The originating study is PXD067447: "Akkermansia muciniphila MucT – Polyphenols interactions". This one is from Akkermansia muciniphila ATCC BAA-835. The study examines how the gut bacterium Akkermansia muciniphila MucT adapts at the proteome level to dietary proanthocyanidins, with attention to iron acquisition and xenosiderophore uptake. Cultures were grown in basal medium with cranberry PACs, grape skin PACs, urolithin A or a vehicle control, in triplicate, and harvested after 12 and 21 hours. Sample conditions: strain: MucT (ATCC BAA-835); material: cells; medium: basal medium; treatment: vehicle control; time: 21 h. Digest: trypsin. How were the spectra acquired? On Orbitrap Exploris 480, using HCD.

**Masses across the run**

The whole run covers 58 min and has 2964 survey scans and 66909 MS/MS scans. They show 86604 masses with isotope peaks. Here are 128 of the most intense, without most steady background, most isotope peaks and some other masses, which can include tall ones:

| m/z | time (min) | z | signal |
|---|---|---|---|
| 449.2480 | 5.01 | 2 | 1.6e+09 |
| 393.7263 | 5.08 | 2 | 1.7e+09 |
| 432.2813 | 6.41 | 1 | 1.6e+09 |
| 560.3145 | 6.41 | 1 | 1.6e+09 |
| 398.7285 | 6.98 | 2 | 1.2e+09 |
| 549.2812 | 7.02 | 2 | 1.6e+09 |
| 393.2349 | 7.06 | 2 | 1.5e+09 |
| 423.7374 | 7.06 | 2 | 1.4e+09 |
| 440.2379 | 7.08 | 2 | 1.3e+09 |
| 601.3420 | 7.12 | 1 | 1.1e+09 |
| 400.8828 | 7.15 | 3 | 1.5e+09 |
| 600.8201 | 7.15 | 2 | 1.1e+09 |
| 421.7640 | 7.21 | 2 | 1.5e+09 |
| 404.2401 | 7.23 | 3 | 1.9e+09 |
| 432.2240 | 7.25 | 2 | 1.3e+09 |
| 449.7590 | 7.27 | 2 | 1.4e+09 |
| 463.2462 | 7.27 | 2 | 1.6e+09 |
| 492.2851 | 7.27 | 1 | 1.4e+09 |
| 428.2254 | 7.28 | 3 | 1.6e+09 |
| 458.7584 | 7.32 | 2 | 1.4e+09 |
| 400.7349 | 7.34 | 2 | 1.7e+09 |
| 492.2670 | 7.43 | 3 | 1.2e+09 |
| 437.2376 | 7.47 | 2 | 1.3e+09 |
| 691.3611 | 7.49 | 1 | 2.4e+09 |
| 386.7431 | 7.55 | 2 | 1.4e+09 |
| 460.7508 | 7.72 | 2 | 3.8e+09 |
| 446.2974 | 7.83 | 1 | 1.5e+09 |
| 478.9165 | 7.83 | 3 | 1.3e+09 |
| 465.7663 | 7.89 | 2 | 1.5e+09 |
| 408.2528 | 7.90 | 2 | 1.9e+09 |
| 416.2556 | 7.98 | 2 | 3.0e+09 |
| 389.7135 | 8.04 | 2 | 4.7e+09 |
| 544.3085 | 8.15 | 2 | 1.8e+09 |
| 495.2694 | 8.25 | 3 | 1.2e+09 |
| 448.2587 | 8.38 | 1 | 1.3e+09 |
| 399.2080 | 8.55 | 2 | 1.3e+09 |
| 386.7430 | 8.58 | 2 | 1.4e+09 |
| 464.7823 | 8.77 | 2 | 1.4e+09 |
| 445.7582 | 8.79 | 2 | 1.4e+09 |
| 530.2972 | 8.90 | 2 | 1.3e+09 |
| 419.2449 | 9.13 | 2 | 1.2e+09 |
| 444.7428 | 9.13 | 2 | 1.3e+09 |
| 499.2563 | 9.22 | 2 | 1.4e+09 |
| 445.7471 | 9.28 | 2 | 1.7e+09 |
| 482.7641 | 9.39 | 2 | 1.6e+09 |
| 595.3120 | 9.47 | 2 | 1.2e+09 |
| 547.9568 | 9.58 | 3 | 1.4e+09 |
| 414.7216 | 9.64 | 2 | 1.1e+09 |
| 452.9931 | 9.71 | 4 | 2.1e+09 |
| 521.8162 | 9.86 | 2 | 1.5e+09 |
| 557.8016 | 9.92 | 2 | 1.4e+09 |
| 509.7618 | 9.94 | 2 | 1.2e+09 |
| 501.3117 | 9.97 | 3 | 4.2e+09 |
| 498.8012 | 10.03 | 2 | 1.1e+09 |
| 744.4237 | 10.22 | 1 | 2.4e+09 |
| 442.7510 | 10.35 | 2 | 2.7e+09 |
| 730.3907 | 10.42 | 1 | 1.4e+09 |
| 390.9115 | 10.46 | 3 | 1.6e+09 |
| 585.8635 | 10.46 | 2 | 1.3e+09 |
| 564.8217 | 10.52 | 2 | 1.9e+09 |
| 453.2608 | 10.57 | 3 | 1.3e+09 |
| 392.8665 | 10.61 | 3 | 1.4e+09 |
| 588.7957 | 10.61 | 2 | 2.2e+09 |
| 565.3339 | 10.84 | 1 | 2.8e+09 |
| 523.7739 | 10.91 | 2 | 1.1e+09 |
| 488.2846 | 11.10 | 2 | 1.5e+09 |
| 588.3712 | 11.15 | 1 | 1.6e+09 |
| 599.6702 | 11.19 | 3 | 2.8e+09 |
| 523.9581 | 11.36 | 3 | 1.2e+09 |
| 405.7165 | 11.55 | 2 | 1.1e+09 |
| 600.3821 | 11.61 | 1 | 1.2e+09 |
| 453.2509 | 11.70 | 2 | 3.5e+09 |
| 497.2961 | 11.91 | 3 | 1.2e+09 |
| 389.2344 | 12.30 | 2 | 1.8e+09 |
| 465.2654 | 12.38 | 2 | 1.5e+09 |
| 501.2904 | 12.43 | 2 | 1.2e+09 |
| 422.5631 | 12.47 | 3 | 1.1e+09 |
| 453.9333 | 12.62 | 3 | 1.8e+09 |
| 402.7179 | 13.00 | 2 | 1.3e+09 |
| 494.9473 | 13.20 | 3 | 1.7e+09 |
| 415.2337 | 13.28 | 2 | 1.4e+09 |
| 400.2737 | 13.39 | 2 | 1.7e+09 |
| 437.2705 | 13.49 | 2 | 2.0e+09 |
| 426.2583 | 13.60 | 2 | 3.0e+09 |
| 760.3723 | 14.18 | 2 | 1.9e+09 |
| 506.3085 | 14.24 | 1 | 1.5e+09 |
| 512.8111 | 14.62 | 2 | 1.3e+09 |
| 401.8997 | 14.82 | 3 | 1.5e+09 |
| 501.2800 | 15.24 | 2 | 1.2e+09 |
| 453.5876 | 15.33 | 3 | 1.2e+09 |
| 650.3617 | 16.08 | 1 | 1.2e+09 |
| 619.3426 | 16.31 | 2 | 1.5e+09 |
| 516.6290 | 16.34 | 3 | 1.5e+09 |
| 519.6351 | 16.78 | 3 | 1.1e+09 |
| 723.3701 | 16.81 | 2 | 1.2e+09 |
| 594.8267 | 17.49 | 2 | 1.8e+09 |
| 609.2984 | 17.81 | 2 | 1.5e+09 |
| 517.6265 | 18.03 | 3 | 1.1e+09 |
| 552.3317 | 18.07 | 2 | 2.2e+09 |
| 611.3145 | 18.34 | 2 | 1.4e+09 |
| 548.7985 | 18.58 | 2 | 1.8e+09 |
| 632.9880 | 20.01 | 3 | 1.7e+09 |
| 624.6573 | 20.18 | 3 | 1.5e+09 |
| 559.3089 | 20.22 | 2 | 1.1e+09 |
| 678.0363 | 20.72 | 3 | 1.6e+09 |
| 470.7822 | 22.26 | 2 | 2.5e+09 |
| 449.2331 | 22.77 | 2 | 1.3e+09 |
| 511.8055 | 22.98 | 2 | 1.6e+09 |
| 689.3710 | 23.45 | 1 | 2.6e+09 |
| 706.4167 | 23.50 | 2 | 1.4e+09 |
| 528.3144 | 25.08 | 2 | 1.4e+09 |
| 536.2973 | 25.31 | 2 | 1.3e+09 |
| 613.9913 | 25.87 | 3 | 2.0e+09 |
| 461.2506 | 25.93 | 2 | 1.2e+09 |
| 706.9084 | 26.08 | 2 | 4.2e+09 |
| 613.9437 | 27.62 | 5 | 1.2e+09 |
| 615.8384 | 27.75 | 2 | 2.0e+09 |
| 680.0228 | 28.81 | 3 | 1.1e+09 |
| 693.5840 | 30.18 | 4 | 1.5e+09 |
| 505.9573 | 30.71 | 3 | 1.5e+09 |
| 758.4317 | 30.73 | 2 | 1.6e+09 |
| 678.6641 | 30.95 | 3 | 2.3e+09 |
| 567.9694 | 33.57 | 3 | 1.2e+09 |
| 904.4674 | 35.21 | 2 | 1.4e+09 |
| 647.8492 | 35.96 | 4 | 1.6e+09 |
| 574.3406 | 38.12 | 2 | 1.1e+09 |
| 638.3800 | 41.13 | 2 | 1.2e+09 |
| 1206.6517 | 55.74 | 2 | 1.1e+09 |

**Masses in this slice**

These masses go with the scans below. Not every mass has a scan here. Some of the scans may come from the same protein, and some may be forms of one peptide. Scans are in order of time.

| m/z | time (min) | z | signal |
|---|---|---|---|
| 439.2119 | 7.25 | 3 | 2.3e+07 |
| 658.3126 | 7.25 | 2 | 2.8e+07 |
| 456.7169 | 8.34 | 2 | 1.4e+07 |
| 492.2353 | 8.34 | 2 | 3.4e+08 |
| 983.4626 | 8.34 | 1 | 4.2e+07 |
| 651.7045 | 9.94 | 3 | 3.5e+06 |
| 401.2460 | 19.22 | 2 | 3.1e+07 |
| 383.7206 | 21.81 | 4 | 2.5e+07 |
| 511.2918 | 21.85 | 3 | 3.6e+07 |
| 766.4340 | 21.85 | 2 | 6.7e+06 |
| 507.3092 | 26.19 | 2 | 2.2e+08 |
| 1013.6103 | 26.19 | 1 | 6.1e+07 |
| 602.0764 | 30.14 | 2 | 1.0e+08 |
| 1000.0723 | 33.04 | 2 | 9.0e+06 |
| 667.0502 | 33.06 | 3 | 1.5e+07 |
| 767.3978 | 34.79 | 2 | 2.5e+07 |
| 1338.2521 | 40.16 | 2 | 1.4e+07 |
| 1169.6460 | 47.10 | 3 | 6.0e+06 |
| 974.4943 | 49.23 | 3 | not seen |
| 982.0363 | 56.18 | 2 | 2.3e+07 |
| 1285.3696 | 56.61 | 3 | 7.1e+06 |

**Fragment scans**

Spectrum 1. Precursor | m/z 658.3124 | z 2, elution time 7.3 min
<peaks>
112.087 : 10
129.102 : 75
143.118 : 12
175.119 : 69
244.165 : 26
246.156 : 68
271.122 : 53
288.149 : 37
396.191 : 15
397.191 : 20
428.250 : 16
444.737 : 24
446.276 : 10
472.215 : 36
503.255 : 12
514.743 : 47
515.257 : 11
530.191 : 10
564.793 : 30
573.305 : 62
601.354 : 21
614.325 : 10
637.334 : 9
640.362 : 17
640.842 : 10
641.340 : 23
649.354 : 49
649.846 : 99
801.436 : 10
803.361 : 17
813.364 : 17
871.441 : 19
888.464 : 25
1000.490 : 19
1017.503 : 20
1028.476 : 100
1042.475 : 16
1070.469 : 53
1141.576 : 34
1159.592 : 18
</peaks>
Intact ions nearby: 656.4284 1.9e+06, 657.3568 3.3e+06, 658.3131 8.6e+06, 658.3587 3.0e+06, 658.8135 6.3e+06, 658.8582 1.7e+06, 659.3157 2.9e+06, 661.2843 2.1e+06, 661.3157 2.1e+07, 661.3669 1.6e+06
ID: MRPQGNEQEAR (confidence 0.99)
Protein: RNA methyltransferase, TrmH family, group 3 (Amuc_1080, B2UR21)
Assignments: y1 175.12 | y2 246.16 | y4 503.26 | y7 803.36 | y9 1028.48 | y9^2 514.74 | b2 288.15 | b7 813.36 | b9 1070.47 | b2-NH3 271.12 | a9 1042.48 | immonium R-NH3 112.09

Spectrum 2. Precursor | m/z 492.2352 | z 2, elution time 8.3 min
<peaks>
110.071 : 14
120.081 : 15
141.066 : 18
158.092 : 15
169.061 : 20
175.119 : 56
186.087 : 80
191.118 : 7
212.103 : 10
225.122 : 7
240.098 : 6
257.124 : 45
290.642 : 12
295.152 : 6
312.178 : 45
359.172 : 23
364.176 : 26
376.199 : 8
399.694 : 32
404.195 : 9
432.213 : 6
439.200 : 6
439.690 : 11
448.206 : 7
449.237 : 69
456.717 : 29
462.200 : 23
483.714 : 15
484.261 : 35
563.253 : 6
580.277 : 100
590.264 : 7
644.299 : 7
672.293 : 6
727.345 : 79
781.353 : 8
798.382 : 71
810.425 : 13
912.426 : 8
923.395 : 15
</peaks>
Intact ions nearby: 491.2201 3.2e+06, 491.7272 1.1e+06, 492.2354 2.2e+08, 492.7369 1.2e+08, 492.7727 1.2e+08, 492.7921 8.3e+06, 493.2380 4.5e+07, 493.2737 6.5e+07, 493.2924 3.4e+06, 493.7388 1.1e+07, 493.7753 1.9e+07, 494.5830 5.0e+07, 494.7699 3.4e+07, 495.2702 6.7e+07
ID: ANAFMHHR (confidence 0.99)
Protein: ATPase associated with various cellular activities AAA_3 (Amuc_1781, B2UMP3)
Assignments: y1 175.12 | y2 312.18 | y3 449.24 | y4 580.28 | y4^2 290.64 | y5 727.35 | y5^2 364.18 | y6 798.38 | y6^2 399.69 | y7 912.43 | y7^2 456.72 | b2 186.09 | b3 257.12 | b4 404.20 | b6 672.29 | y2-NH3 295.15 | y3-NH3 432.21 | y4-NH3 563.25 | y6-NH3 781.35 | y7-NH3^2 448.21 | b2-NH3 169.06 | b3-NH3 240.10 | a2 158.09 | a4 376.20 | a6 644.30 | immonium H 110.07 | immonium F 120.08

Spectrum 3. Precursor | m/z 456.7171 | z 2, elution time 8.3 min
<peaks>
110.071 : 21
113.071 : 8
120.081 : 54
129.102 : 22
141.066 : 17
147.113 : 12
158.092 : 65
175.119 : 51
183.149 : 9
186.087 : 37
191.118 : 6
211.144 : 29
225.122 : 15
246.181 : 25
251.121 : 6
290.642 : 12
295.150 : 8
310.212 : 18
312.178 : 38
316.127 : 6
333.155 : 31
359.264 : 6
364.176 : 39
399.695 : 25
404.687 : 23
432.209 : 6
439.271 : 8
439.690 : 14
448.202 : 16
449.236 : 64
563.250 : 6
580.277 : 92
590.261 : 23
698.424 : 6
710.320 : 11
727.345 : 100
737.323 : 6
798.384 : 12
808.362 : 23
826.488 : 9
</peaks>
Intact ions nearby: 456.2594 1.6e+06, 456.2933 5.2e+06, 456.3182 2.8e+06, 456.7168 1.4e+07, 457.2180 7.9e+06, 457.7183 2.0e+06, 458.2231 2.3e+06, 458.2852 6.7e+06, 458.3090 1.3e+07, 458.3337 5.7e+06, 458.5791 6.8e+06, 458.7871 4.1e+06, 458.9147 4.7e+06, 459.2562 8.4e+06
Compared with scan 2, this peptide measures about 71.04 Da lighter. The two peak together, so the shorter may have broken off the longer in the ion source. Recurring here: that scan's y2, y3, y4, y4^2, y5, y5^2, y6 and y6^2. Moved by the same mass: that scan's b3 to 186.09 (b2 here), b4 to 333.16 (b3 here).
ID: NAFMHHR (confidence 0.99)
Protein: ATPase associated with various cellular activities AAA_3 (Amuc_1781, B2UMP3)
Assignments: y1 175.12 | y2 312.18 | y3 449.24 | y4 580.28 | y4^2 290.64 | y5 727.35 | y5^2 364.18 | y6 798.38 | y6^2 399.70 | b2 186.09 | b3 333.16 | y2-NH3 295.15 | y3-NH3 432.21 | y4-NH3 563.25 | y5-NH3 710.32 | b3-NH3 316.13 | a2 158.09 | parent-NH3^2 448.20 | immonium H 110.07 | immonium F 120.08

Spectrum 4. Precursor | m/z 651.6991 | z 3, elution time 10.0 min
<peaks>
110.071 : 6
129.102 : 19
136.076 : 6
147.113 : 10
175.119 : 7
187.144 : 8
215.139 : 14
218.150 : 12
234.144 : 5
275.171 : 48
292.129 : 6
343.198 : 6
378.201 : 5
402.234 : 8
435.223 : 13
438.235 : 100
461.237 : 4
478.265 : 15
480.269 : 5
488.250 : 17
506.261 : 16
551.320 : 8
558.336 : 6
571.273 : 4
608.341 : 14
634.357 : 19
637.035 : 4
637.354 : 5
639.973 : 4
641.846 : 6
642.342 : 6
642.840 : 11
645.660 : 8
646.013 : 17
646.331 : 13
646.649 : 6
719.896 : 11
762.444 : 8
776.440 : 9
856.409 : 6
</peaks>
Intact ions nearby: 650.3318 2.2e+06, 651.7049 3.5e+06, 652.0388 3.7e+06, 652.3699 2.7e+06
ID: no peptide assigned

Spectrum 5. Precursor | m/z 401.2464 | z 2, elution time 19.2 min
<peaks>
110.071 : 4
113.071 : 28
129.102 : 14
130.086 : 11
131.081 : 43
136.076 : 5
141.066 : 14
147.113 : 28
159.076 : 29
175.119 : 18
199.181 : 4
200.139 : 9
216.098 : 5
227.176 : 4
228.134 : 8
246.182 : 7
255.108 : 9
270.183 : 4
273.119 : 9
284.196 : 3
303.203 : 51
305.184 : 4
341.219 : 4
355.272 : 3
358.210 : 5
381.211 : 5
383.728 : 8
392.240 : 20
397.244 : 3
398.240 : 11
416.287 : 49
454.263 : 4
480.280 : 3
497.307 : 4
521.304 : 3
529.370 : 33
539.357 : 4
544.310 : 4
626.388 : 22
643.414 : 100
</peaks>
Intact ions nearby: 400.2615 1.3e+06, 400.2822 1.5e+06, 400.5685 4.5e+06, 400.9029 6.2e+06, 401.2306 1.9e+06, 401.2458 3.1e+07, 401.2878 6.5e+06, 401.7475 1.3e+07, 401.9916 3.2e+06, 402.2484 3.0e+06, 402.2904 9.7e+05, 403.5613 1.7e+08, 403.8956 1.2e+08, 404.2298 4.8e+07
ID: not identified

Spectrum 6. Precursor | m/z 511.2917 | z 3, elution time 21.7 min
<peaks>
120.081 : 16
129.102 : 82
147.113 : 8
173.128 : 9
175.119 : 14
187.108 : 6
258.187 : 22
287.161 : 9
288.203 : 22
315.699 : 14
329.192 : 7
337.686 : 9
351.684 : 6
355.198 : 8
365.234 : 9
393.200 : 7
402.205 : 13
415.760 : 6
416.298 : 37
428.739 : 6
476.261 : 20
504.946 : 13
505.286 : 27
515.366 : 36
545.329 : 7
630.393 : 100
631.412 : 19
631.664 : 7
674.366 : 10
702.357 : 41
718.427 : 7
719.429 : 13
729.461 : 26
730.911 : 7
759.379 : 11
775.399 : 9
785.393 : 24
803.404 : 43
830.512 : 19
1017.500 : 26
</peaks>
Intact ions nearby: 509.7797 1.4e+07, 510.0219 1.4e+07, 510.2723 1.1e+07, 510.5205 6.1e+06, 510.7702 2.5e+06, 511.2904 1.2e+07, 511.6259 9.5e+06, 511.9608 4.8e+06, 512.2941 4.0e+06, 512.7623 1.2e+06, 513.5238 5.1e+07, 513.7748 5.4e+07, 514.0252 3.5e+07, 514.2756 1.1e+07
ID: ATRFPETVDVKLR (confidence 0.99)
Protein: ATPase associated with various cellular activities AAA_3 (Amuc_1781, B2UMP3)
Assignments: y1 175.12 | y2 288.20 | y3 416.30 | y4 515.37 | y4^2 258.19 | y5 630.39 | y5^2 315.70 | y6 729.46 | y6^2 365.23 | y7 830.51 | y7^2 415.76 | y12^2 730.91 | b3 329.19 | b4 476.26 | b5^2 287.16 | b6 702.36 | b6^2 351.68 | b7 803.40 | b7^2 402.21 | b9 1017.50 | b7-H2O 785.39 | b7-H2O^2 393.20 | a6 674.37 | parent-H2O^3 505.29 | immonium F 120.08

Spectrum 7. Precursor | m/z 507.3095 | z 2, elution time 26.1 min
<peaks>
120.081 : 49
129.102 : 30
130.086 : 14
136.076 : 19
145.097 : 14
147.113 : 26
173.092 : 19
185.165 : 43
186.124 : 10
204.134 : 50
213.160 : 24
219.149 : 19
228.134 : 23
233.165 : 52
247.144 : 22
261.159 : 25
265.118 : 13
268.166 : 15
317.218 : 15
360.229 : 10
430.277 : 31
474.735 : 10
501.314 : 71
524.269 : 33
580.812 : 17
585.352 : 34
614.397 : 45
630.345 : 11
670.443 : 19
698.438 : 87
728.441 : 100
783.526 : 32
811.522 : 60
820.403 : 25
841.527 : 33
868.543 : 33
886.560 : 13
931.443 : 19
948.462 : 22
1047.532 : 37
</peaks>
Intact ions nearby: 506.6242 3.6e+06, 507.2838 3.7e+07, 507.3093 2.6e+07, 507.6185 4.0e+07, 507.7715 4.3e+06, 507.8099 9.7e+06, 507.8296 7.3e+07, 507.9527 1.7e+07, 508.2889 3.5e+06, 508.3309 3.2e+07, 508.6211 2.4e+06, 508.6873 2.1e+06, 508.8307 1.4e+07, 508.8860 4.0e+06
ID: ATINLALAAR (confidence 0.99)
Protein: ATPase associated with various cellular activities AAA_3 (Amuc_1781, B2UMP3)
Assignments: y4 430.28 | y5 501.31 | y6 614.40 | y7 728.44 | y8 841.53 | b2 173.09 | b3-H2O 268.17 | a2 145.10
Probable co-eluting peptide: IRAMLLLGK, charge 2, m/z 507.83; its peaks: y1 147.11 | y2 204.13 | y3 317.22 | b5 585.35 | b6 698.44 | b7 811.52 | b8 868.54

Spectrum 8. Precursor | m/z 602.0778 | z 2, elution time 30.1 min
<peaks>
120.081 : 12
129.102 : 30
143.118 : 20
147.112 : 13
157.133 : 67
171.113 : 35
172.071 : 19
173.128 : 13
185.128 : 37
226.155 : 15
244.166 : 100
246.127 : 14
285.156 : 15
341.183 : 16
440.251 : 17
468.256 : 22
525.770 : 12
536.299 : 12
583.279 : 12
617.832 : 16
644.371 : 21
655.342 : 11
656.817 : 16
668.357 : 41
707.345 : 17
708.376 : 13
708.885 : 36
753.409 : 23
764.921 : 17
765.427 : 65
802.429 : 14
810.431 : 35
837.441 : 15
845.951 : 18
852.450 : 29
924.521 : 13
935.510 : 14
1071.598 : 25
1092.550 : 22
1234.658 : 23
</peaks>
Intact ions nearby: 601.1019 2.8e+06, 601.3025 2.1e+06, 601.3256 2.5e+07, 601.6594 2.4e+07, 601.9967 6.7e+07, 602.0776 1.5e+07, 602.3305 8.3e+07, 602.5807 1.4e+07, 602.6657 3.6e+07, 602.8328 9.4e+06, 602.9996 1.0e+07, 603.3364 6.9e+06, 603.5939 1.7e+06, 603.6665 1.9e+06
ID: no peptide assigned

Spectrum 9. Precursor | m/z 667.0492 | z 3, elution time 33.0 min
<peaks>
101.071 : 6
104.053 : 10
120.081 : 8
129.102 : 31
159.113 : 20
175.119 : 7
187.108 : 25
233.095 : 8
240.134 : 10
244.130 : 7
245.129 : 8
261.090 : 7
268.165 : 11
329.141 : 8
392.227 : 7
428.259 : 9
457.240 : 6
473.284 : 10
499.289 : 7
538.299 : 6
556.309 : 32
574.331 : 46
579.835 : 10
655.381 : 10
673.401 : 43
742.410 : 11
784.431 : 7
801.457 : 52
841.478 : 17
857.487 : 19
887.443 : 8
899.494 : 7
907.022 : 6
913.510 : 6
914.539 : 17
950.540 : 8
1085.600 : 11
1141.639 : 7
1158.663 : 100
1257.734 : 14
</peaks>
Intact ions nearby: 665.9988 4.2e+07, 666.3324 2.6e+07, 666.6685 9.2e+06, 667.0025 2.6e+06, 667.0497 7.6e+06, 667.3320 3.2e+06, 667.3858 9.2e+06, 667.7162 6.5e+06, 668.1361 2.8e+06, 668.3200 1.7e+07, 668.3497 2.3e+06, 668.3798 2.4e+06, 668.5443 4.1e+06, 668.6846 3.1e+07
ID: VSVGAAEKVPFIQVTNLAR (confidence 0.99)
Protein: RNA methyltransferase, TrmH family, group 3 (Amuc_1080, B2UR21)
Assignments: y1 175.12 | y4 473.28 | y5 574.33 | y6 673.40 | y7 801.46 | y8 914.54 | y10 1158.66 | y10^2 579.84 | y11 1257.73 | y16^2 857.49 | y17^2 907.02 | y18^2 950.54 | b2 187.11 | b8 742.41 | b9 841.48 | b11 1085.60 | y7-NH3 784.43 | y7-H2O^2 392.23 | y10-NH3 1141.64 | b3-H2O 268.17 | a2 159.11 | int. SVG 244.13 | int. PF 245.13 | immonium Q 101.07 | immonium F 120.08

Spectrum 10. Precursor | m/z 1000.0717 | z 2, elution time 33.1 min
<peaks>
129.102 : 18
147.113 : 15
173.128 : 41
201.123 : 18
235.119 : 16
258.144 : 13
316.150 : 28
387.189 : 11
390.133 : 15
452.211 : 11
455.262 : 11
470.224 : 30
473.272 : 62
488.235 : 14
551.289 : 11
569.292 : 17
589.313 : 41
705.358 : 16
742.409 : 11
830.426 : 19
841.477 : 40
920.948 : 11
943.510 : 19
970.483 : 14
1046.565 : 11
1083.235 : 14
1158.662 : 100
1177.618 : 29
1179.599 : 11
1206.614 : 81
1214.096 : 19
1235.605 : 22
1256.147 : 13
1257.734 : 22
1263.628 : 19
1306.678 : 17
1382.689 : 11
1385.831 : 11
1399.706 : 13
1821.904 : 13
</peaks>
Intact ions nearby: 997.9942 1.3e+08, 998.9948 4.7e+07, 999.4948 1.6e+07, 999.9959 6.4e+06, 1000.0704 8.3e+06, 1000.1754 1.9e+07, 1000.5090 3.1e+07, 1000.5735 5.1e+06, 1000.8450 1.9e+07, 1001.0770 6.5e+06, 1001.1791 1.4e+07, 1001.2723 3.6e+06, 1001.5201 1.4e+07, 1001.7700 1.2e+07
Same neutral mass as scan 9, in a different charge state and at about the same time. The peaks in common include that scan's b8, b9, y10 and y11.
ID: VSVGAAEKVPFIQVTNLAR (confidence 0.60)
Protein: RNA methyltransferase, TrmH family, group 3 (Amuc_1080, B2UR21), if the peptide is right
Assignments: y10 1158.66 | y11 1257.73 | y12 1385.83 | b8 742.41 | b9 841.48
Probable co-eluting peptide: SLDATVPYYRDALGLGEPHIEEVPTQK, charge 3, m/z 1000.18; its peaks: y1 147.11 | b2 201.12 | b3 316.15 | b4 387.19 | y4 473.27 | b5 488.24 | y7 830.43 | y8 943.51 | y10 1177.62 | b17 1821.90

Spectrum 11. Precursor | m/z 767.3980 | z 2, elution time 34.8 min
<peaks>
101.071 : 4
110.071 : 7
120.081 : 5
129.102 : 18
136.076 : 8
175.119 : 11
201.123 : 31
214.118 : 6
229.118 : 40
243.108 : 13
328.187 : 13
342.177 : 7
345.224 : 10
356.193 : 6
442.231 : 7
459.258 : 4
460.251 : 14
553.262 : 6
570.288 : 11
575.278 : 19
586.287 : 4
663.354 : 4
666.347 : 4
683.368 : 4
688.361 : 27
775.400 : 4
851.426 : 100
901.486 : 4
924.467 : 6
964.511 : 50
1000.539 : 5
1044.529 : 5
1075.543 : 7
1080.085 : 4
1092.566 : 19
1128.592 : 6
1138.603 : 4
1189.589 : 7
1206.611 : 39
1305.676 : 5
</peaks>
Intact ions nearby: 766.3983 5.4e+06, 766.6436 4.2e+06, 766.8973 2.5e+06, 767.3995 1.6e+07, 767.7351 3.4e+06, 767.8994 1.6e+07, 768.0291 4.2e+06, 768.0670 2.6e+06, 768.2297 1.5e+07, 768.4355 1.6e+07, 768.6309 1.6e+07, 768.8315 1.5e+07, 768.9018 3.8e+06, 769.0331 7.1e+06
ID: DLVNQIYIDDAVR (confidence 0.99)
Protein: ATPase associated with various cellular activities AAA_3 (Amuc_1781, B2UMP3)
Assignments: y1 175.12 | y3 345.22 | y4 460.25 | y5 575.28 | y6 688.36 | y7 851.43 | y8 964.51 | y9 1092.57 | y10 1206.61 | y11 1305.68 | b2 229.12 | b3 328.19 | b4 442.23 | b5 570.29 | b6 683.37 | y9-NH3 1075.54 | b5-NH3 553.26 | b6-NH3 666.35 | a2 201.12 | int. VN 214.12 | int. NQ 243.11 | int. VNQ 342.18 | int. NQI 356.19 | immonium Q 101.07 | immonium Y 136.08

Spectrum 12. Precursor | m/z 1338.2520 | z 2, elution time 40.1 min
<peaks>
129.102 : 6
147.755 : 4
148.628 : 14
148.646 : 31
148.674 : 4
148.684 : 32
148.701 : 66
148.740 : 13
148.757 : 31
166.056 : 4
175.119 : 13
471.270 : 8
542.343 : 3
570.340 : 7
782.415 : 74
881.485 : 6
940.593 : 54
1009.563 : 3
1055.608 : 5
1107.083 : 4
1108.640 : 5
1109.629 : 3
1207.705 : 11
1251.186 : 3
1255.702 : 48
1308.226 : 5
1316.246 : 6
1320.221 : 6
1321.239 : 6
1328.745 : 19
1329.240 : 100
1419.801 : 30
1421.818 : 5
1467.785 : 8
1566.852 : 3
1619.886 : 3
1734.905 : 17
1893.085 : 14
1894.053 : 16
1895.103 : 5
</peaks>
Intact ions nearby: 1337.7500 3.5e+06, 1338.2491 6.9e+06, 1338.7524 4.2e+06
ID: unknown

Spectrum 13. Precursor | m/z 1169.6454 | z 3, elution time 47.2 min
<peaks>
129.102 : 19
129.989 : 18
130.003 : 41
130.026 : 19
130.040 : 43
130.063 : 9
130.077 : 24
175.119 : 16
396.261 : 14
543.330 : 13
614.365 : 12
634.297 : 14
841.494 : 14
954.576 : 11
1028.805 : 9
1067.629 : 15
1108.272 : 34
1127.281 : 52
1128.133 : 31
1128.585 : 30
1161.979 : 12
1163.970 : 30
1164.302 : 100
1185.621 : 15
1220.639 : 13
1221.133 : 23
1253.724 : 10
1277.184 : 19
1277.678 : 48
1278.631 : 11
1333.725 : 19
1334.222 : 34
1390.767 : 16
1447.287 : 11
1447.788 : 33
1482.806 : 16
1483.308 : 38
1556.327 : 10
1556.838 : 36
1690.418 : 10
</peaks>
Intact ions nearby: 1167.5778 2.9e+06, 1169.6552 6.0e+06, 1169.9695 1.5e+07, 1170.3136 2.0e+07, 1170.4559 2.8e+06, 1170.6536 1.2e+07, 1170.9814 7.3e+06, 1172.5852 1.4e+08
ID: KGPIFANLILADEINRAPAKVQSALLEAMQER (confidence 0.90)
Protein: ATPase associated with various cellular activities AAA_3 (Amuc_1781, B2UMP3)
Assignments: y1 175.12 | y5 634.30 | y22^2 1220.64 | y23^2 1277.18 | y24^2 1333.73 | y26^2 1447.29 | y27^2 1482.81 | y28^2 1556.33 | b4 396.26 | b5 543.33 | b6 614.37 | b8 841.49 | b9 954.58 | b12 1253.72 | parent-NH3^3 1163.97 | parent-NH3^3 isotope 1164.30 | y22^2 isotope 1221.13 | y23^2 isotope 1277.68 | y24^2 isotope 1334.22 | y26^2 isotope 1447.79 | y27^2 isotope 1483.31

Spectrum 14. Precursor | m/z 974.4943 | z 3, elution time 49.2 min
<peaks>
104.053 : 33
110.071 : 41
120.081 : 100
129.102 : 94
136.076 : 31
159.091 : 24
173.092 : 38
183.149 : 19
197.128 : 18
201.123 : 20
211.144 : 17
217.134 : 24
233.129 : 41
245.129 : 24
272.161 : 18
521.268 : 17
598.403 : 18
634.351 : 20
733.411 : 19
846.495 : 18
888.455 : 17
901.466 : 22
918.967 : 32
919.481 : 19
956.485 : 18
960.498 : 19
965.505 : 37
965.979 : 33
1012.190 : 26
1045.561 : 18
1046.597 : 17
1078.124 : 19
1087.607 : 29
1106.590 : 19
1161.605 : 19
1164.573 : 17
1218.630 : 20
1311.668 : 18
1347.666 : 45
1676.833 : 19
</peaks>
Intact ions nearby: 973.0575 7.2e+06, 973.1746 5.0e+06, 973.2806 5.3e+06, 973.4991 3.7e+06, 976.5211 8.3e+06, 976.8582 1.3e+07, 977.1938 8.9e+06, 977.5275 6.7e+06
ID: no peptide assigned

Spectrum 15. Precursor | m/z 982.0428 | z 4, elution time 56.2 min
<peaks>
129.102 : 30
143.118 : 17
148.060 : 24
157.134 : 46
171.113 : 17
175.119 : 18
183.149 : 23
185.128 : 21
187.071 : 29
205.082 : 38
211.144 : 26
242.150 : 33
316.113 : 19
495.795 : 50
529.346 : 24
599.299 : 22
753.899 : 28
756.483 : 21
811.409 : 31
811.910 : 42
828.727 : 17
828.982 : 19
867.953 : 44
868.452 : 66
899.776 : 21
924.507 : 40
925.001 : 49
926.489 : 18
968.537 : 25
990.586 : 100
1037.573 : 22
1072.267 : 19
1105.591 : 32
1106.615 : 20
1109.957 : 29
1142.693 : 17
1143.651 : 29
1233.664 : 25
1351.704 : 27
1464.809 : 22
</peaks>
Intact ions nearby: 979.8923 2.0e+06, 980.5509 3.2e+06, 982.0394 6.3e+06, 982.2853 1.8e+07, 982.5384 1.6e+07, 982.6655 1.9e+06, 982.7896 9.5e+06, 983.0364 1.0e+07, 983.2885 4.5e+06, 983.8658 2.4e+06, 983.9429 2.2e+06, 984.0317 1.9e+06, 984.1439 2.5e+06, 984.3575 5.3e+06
ID: ALGEEVLDGILDKSSNPLLLILDC(+71.04)VQDPHNLGAILR (confidence 0.40)
Protein: RNA methyltransferase, TrmH family, group 3 (Amuc_1080, B2UR21), if the peptide is right
Assignments: y1 175.12 | y5 529.35 | y7 756.48 | y9 990.59 | y9^2 495.80 | y10 1105.59 | y11 1233.66 | y13^2 753.90 | y14^2 811.41 | y15^2 867.95 | y16^2 924.51 | y18^2 1037.57 | y26^2 1464.81 | b2 185.13 | b3 242.15 | b6 599.30 | b18^2 926.49 | b22-H2O^2 1143.65 | a2 157.13 | int. LG-CO 143.12 | int. LG 171.11 | int. PL-CO 183.15 | int. GE 187.07 | int. PL 211.14 | int. GEE 316.11 | y14^2 isotope 811.91 | y15^2 isotope 868.45 | y16^2 isotope 925.00

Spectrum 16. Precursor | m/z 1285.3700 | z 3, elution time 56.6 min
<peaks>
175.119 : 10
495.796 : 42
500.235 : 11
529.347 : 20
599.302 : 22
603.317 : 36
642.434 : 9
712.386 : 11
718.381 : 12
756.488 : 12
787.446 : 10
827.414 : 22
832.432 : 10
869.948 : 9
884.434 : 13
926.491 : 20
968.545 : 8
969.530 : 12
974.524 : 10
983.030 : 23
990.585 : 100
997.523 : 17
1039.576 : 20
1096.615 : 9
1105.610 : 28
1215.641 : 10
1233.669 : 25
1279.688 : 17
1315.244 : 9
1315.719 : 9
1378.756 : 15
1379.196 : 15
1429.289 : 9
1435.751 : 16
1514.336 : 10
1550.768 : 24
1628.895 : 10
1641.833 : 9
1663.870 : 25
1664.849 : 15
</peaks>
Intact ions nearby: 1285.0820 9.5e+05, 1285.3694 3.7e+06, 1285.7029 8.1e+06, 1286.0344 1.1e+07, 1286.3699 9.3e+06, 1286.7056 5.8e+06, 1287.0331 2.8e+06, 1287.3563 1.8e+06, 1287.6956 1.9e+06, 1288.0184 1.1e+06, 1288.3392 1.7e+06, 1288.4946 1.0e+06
ID: ALGEEVLDGILDKSSNPLLLILDCVQDPHNLGAILR (confidence 0.99)
Protein: RNA methyltransferase, TrmH family, group 3 (Amuc_1080, B2UR21)
Assignments: y1 175.12 | y5 529.35 | y6 642.43 | y9 990.59 | y9^2 495.80 | y10 1105.61 | y11 1233.67 | y13 1435.75 | y13^2 718.38 | y14 1550.77 | y15 1663.87 | y15^2 832.43 | y24^2 1315.24 | y26^2 1429.29 | y28^2 1514.34 | b5 500.24 | b6 599.30 | b7 712.39 | b8 827.41 | b9 884.43 | b10 997.52 | b16 1641.83 | b17^2 869.95 | b18^2 926.49 | b19^2 983.03 | b20^2 1039.58 | y12-NH3 1315.72 | b19-NH3^2 974.52 | a10 969.53 | parent-NH3^3 1279.69

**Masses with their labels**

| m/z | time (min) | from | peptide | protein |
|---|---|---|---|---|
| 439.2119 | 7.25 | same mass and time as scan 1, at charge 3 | MRPQGNEQEAR | RNA methyltransferase, TrmH family, group 3 (B2UR21) |
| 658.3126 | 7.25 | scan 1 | MRPQGNEQEAR | RNA methyltransferase, TrmH family, group 3 (B2UR21) |
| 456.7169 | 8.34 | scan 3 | NAFMHHR | ATPase associated with various cellular activities AAA_3 (B2UMP3) |
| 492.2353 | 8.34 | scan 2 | ANAFMHHR | ATPase associated with various cellular activities AAA_3 (B2UMP3) |
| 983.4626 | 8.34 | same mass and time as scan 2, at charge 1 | ANAFMHHR | ATPase associated with various cellular activities AAA_3 (B2UMP3) |
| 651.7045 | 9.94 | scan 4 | unknown | - |
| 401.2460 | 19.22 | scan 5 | unknown | - |
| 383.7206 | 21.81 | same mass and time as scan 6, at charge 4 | ATRFPETVDVKLR | ATPase associated with various cellular activities AAA_3 (B2UMP3) |
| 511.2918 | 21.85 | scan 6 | ATRFPETVDVKLR | ATPase associated with various cellular activities AAA_3 (B2UMP3) |
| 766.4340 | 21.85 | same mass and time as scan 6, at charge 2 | ATRFPETVDVKLR | ATPase associated with various cellular activities AAA_3 (B2UMP3) |
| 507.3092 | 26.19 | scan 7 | ATINLALAAR | ATPase associated with various cellular activities AAA_3 (B2UMP3) |
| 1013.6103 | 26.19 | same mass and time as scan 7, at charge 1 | ATINLALAAR | ATPase associated with various cellular activities AAA_3 (B2UMP3) |
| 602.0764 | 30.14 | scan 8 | unknown | - |
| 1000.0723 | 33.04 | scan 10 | VSVGAAEKVPFIQVTNLAR (uncertain) | RNA methyltransferase, TrmH family, group 3 (B2UR21), if the peptide is right |
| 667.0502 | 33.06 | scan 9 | VSVGAAEKVPFIQVTNLAR | RNA methyltransferase, TrmH family, group 3 (B2UR21) |
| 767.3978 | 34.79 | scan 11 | DLVNQIYIDDAVR | ATPase associated with various cellular activities AAA_3 (B2UMP3) |
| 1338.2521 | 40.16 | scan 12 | unknown | - |
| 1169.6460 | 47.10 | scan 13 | KGPIFANLILADEINRAPAKVQSALLEAMQER | ATPase associated with various cellular activities AAA_3 (B2UMP3) |
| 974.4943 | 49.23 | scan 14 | unknown | - |
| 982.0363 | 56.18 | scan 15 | ALGEEVLDGILDKSSNPLLLILDC(+71.04)VQDPHNLGAILR (only a guess) | RNA methyltransferase, TrmH family, group 3 (B2UR21), if the peptide is right |
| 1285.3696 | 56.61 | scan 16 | ALGEEVLDGILDKSSNPLLLILDCVQDPHNLGAILR | RNA methyltransferase, TrmH family, group 3 (B2UR21) |

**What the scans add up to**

- Scans 1, 9 and 16: 3 peptides of RNA methyltransferase, TrmH family, group 3 (Amuc_1080, B2UR21). These scans cover residues 3-13, 29-64 and 91-109 of its 193 residues. Scans 10 and 15 may belong here too.
- Scans 2, 3, 6, 7, 11 and 13: 6 peptides of ATPase associated with various cellular activities AAA_3 (Amuc_1781, B2UMP3). These scans cover residues 104-135, 219-231, 240-252 and 263-280 of its 327 residues.